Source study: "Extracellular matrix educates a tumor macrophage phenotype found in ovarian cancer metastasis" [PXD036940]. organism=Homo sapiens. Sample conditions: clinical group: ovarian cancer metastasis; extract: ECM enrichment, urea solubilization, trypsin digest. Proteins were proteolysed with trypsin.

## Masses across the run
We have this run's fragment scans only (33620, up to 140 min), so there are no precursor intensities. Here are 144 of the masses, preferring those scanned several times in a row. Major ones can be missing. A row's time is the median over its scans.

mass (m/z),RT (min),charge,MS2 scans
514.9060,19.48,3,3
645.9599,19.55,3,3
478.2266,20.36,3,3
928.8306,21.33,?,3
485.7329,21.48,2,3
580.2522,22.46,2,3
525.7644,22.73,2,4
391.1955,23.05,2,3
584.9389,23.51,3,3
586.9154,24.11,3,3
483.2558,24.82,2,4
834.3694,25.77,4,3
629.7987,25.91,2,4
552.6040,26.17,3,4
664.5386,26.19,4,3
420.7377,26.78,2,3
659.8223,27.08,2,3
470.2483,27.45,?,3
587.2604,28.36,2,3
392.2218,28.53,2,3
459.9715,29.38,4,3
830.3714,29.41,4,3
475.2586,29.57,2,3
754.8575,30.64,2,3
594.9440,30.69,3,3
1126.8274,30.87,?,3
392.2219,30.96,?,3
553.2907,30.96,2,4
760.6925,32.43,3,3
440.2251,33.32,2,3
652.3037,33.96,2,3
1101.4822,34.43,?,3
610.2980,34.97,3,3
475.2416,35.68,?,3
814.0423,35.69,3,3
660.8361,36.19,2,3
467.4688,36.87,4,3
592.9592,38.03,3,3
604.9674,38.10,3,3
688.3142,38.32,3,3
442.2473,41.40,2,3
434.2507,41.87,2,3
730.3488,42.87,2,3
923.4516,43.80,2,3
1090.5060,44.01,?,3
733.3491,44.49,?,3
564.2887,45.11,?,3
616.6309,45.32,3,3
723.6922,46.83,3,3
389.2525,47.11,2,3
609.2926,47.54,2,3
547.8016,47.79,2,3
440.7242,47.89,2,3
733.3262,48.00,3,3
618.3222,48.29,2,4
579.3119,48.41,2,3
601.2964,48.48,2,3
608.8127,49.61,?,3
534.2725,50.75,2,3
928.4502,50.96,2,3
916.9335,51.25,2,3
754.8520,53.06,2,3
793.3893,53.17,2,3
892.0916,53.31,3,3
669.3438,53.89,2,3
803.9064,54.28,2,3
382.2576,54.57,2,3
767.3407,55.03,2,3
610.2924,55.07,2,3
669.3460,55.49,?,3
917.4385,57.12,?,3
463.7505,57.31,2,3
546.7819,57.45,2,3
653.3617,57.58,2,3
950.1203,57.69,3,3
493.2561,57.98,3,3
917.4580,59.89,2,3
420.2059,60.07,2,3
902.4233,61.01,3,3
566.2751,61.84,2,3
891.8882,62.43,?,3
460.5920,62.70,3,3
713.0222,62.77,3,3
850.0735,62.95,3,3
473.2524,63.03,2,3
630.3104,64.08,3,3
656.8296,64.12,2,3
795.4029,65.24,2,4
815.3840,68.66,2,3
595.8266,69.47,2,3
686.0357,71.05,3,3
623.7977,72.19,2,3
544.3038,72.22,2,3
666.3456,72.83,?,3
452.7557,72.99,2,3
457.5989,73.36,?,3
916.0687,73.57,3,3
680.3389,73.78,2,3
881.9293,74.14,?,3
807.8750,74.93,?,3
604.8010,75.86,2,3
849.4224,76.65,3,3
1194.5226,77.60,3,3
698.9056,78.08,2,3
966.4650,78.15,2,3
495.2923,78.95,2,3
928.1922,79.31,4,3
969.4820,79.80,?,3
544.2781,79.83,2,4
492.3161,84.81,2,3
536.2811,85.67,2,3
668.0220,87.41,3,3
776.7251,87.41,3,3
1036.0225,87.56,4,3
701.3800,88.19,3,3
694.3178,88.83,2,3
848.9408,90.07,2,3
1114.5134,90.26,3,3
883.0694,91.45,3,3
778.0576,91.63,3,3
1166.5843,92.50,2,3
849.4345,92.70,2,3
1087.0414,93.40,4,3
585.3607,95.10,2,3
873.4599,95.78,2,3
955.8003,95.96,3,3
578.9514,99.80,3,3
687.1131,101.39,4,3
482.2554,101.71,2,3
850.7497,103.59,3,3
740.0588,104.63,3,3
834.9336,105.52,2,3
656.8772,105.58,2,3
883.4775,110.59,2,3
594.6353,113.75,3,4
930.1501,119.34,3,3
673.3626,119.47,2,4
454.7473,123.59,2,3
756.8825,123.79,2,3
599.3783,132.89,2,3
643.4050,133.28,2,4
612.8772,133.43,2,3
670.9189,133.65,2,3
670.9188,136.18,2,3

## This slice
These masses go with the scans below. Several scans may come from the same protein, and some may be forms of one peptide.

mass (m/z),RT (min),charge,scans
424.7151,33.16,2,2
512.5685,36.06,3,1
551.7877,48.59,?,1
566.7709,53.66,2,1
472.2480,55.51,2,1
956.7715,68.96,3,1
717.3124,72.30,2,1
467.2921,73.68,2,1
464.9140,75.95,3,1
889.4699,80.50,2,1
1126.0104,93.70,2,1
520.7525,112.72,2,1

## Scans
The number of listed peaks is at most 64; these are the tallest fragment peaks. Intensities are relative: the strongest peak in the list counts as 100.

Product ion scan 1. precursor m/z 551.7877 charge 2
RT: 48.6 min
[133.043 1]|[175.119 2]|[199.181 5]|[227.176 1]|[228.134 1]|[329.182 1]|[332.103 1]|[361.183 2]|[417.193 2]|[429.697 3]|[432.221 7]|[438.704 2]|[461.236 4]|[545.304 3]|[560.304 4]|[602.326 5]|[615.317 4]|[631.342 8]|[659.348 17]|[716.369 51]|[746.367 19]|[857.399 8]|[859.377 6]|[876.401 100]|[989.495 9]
Candidates:
1) LLC(cam)GGGIAADR, 0.99
Protein: Aldehyde dehydrogenase, mitochondrial (ALDH2, P05091)
Marked peaks: 133.043: immonium C(cam), 175.119: y(1), 199.181: a(2), 227.176: b(2), 228.134: int(GGI), 332.103: int(C(cam)GGG), 361.183: y(3), 429.697: y(9)-H2O++, 432.221: y(4), 438.704: y(9)++, 545.304: y(5), 602.326: y(6), 659.348: y(7), 716.369: y(8), 859.377: y(9)-NH3, 876.401: y(9)

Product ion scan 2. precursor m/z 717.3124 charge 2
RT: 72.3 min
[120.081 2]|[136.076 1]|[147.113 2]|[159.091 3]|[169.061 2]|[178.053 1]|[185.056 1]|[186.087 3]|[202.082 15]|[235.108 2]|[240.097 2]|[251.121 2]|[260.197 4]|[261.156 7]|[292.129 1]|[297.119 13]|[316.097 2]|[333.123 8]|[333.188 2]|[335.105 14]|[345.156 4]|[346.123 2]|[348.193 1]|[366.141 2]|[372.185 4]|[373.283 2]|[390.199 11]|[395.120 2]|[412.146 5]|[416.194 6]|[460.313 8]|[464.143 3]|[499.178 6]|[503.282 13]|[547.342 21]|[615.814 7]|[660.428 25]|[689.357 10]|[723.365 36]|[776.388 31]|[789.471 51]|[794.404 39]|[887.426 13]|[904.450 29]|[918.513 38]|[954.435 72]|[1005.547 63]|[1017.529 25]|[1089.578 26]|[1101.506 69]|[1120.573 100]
Candidates:
1) SNMFC(cam)AGYLEGGK, 0.99
Protein: Serine protease 1 (PRSS1, P00760, Bos taurus), a common contaminant
Marked peaks: 120.081: immonium F, 136.076: immonium Y, 147.113: y(1), 185.056: b(2)-NH3, 202.082: b(2), 261.156: y(3), 292.129: int(AGY), 316.097: b(3)-NH3, 333.123: b(3), 372.185: y(4)-H2O, 390.199: y(4), 503.282: y(5), 723.365: y(7), 776.388: y(8)-H2O, 794.404: y(8), 954.435: y(9), 1101.506: y(10)

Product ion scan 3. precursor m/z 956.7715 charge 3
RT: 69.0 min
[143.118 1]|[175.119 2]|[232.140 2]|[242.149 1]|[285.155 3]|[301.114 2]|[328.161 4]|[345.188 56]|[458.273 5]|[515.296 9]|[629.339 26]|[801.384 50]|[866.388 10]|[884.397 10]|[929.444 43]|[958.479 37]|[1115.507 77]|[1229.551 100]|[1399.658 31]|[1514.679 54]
Candidates:
1) GLNGQEGEVGENGIDGLNGEQGDNGLP(ox)GR, 0.90
Protein: Collagen alpha-6(VI) chain (COL6A6, A6NMZ7)
Marked peaks: 143.118: a(2), 175.119: y(1), 232.140: y(2), 285.155: b(3), 301.114: int(GEN), 328.161: y(3)-NH3, 345.188: y(3), 458.273: y(4), 515.296: y(5), 629.339: y(6), 801.384: y(8), 929.444: y(9), 1115.507: y(11), 1229.551: y(12), 1399.658: y(14), 1514.679: y(15)

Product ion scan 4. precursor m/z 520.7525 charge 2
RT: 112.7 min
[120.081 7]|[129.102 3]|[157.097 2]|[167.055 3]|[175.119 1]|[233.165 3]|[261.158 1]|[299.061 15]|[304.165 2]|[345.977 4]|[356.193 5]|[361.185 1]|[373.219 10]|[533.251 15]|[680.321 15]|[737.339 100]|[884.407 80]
Candidates:
1) (carb)-LFGFC(cam)PTR, 0.85
Protein: Matrix metalloproteinase-9 (MMP9, P14780)
Marked peaks: 120.081: immonium F, 129.102: a(1), 157.097: b(1), 175.119: y(1), 304.165: b(2), 356.193: y(3)-NH3, 361.185: b(3), 373.219: y(3), 533.251: y(4), 680.321: y(5), 737.339: y(6), 884.407: y(7)

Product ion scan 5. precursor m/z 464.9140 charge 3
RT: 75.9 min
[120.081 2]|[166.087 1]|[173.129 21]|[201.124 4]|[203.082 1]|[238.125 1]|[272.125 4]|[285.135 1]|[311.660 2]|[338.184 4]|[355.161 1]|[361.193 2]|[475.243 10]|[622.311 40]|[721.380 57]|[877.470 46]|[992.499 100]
Candidates:
1) SLTVDGVVFHYR, 0.99
Protein: Versican core protein (VCAN, P13611)
Marked peaks: 120.081: immonium F, 173.129: a(2), 201.124: b(2), 238.125: y(3)++, 272.125: int(VDG), 285.135: int(FH), 311.660: y(4)++, 338.184: y(2), 361.193: y(5)++, 475.243: y(3), 622.311: y(4), 721.380: y(5), 877.470: y(7), 992.499: y(8)

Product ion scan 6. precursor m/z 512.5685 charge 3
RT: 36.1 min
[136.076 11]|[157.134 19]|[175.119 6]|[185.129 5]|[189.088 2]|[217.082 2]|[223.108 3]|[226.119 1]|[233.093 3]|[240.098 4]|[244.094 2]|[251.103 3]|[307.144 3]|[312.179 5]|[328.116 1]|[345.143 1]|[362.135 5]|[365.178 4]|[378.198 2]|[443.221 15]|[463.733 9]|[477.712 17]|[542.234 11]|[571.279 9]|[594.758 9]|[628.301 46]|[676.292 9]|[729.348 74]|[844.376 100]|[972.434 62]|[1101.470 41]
Candidates:
1) AIYSEQDTGQMHR, 0.99
Protein: Pyruvate carboxylase, mitochondrial (PC, P11498)
Marked peaks: 136.076: immonium Y, 157.134: a(2), 175.119: y(1), 185.129: b(2), 189.088: int(SE-CO), 217.082: int(SE), 223.108: int(YS-CO), 233.093: int(YS-H2O), 244.094: int(QD), 251.103: int(YS), 312.179: y(2), 345.143: int(SEQ), 365.178: y(6)++, 443.221: y(3), 477.712: y(8)-H2O++, 542.234: y(9)-H2O++, 571.279: y(4), 594.758: y(10)++, 628.301: y(5), 676.292: y(11)++, 729.348: y(6), 844.376: y(7), 972.434: y(8), 1101.470: y(9)

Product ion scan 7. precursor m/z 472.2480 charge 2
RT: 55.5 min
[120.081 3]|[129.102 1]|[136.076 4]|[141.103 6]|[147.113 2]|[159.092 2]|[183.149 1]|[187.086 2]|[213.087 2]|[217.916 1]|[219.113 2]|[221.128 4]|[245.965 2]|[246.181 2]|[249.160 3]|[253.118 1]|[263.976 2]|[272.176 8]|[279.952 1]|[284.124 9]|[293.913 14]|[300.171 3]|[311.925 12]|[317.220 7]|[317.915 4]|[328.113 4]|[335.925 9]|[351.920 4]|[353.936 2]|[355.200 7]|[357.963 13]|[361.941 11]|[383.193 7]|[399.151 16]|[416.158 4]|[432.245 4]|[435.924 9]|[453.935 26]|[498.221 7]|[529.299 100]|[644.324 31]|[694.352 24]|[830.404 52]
Candidates:
1) IWDPDAVK, 0.99
Protein: Dihydropyrimidinase-related protein 3 (DPYSL3, Q14195)
Marked peaks: 129.102: y(1)-H2O, 147.113: y(1), 159.092: immonium W, 213.087: int(DP), 246.181: y(2), 272.176: a(2), 284.124: int(PDA), 300.171: b(2), 317.220: y(3), 328.113: int(DPD), 383.193: int(PDAV), 399.151: int(DPDA), 432.245: y(4), 529.299: y(5), 644.324: y(6), 830.404: y(7)

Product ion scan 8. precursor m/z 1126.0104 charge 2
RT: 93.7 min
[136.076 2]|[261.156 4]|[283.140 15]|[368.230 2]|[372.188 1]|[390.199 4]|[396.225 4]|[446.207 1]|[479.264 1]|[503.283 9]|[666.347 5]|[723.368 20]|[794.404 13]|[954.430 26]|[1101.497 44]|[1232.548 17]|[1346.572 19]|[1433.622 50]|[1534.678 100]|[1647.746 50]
Compared with scan 2, this peptide measures about 817.40 Da heavier. Shared peaks include that scan's y(3), y(4), y(5), y(7), y(8), y(9) and y(10).
Candidates:
1) SAYPGQITSNMFC(cam)AGYLEGGK, 0.99
Protein: Serine protease 1 (PRSS1, P00760, Bos taurus), a common contaminant
Marked peaks: 136.076: immonium Y, 261.156: y(3), 283.140: int(PGQ), 372.188: y(4)-H2O, 390.199: y(4), 396.225: int(PGQI), 446.207: int(YPGQ), 503.283: y(5), 666.347: y(6), 723.368: y(7), 794.404: y(8), 954.430: y(9), 1101.497: y(10), 1232.548: y(11), 1433.622: y(13), 1534.678: y(14), 1647.746: y(15)

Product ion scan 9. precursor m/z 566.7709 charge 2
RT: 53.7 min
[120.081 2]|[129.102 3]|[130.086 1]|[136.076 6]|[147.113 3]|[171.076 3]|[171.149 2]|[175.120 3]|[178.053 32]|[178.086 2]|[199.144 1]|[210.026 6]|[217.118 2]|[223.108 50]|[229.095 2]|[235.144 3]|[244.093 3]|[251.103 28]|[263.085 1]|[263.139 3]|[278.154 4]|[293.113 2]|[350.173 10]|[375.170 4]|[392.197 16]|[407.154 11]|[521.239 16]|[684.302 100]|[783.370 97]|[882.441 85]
Candidates:
1) SYVVYENMK, 0.99
Protein: Mitochondrial adenyl nucleotide antiporter SLC25A24 (SLC25A24, Q6NUK1) (or a close relative)
Marked peaks: 129.102: y(1)-H2O, 130.086: y(1)-NH3, 136.076: immonium Y, 147.113: y(1), 171.149: int(VV-CO), 199.144: int(VV), 223.108: a(2), 235.144: int(YV-CO), 244.093: int(EN), 251.103: b(2), 263.139: int(YV), 278.154: y(2), 293.113: int(YE), 350.173: b(3), 375.170: y(3)-NH3, 392.197: y(3), 407.154: int(YEN), 521.239: y(4), 684.302: y(5), 783.370: y(6), 882.441: y(7)

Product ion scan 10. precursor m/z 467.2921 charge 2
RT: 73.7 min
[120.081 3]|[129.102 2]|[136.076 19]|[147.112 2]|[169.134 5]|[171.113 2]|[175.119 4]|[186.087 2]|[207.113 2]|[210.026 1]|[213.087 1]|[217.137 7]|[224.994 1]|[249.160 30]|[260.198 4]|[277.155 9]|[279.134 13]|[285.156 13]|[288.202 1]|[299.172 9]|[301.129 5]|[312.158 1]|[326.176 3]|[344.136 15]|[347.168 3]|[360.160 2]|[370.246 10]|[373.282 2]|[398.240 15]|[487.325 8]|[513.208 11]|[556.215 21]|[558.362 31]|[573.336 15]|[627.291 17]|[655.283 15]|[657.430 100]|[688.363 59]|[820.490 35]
Candidates:
1) LYVANLIK, 0.99
Protein: Aldehyde dehydrogenase, mitochondrial (ALDH2, P05091)
Marked peaks: 129.102: y(1)-H2O, 136.076: immonium Y, 147.112: y(1), 171.113: int(VA), 186.087: int(AN), 249.160: a(2), 260.198: y(2), 277.155: b(2), 285.156: int(VAN), 299.172: int(ANL), 373.282: y(3), 398.240: int(VANL), 487.325: y(4), 558.362: y(5), 657.430: y(6), 820.490: y(7)

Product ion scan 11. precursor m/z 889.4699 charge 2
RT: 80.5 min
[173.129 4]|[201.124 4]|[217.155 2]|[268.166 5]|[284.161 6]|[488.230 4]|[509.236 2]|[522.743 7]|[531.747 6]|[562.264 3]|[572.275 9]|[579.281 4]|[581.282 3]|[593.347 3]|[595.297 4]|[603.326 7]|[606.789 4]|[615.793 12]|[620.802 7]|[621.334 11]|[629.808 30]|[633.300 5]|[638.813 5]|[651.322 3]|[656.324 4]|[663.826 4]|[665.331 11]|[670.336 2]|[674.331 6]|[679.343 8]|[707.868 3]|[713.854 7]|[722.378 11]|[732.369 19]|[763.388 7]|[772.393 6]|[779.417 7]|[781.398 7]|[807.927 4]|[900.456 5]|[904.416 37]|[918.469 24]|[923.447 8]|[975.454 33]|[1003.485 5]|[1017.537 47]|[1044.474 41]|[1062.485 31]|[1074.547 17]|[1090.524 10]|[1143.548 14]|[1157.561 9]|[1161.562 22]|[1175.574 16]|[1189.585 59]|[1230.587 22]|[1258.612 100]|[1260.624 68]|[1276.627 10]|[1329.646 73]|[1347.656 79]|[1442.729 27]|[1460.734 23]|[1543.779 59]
Candidates:
1) VSVPTHPEAVGDASLTVV, 0.99
Protein: Versican core protein (VCAN, P13611)
Marked peaks: 173.129: int(SL-CO), 201.124: int(SL), 217.155: y(2), 268.166: b(3)-H2O, 284.161: int(SVP), 562.264: int(PTHPE), 595.297: b(12)++, 603.326: b(6)-H2O, 621.334: b(6), 633.300: int(PTHPEA), 665.331: b(14)-H2O++, 674.331: b(14)++, 772.393: b(16)-H2O++, 781.398: b(16)++, 900.456: b(9)-H2O, 918.469: b(9), 1017.537: b(10), 1189.585: b(12), 1260.624: b(13), 1329.646: b(14)-H2O, 1347.656: b(14), 1442.729: b(15)-H2O, 1460.734: b(15), 1543.779: b(16)-H2O

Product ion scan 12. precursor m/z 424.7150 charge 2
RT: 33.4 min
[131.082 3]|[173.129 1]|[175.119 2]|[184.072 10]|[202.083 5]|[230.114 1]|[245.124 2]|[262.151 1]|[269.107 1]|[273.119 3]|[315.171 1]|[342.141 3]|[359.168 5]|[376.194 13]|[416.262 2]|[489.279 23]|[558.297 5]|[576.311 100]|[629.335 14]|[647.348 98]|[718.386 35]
Candidates:
1) (carb)-SAASLNSR, 0.85
Protein: Serine protease 1 (PRSS1, P00760, Bos taurus), a common contaminant
Marked peaks: 175.119: y(1), 184.072: b(2)-H2O, 202.083: b(2), 230.114: int(AAS), 245.124: a(3), 262.151: y(2), 273.119: b(3), 315.171: y(6)-H2O++, 342.141: b(4)-H2O, 359.168: y(3)-NH3, 376.194: y(3), 489.279: y(4), 558.297: y(5)-H2O, 576.311: y(5), 629.335: y(6)-H2O, 647.348: y(6), 718.386: y(7)

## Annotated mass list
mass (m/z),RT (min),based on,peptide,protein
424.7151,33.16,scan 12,(carb)-SAASLNSR,"PRSS1 of Bos taurus, a contaminant"
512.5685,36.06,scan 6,AIYSEQDTGQMHR,PC
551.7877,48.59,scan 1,LLC(cam)GGGIAADR,ALDH2
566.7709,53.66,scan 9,SYVVYENMK,SLC25A24 (or a close relative)
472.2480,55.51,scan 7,IWDPDAVK,DPYSL3
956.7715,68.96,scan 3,GLNGQEGEVGENGIDGLNGEQGDNGLP(ox)GR,COL6A6
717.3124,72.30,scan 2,SNMFC(cam)AGYLEGGK,"PRSS1 of Bos taurus, a contaminant"
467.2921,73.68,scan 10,LYVANLIK,ALDH2
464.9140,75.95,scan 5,SLTVDGVVFHYR,VCAN
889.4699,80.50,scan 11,VSVPTHPEAVGDASLTVV,VCAN
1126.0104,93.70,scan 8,SAYPGQITSNMFC(cam)AGYLEGGK,"PRSS1 of Bos taurus, a contaminant"
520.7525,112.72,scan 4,(carb)-LFGFC(cam)PTR,MMP9

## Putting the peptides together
- Scans 1 and 10: 2 peptides of Aldehyde dehydrogenase, mitochondrial (ALDH2, P05091). These scans cover residues 219-226 and 384-394 of its 517 residues.
- Scans 2, 8 and 12: 3 peptides of Serine protease 1 (PRSS1, P00760, Bos taurus), a common contaminant. These scans cover residues 115-122 and 173-193 of its 246 residues.
- Scans 5 and 11: 2 peptides of Versican core protein (VCAN, P13611). These scans cover residues 101-118 and 144-155 of its 3396 residues.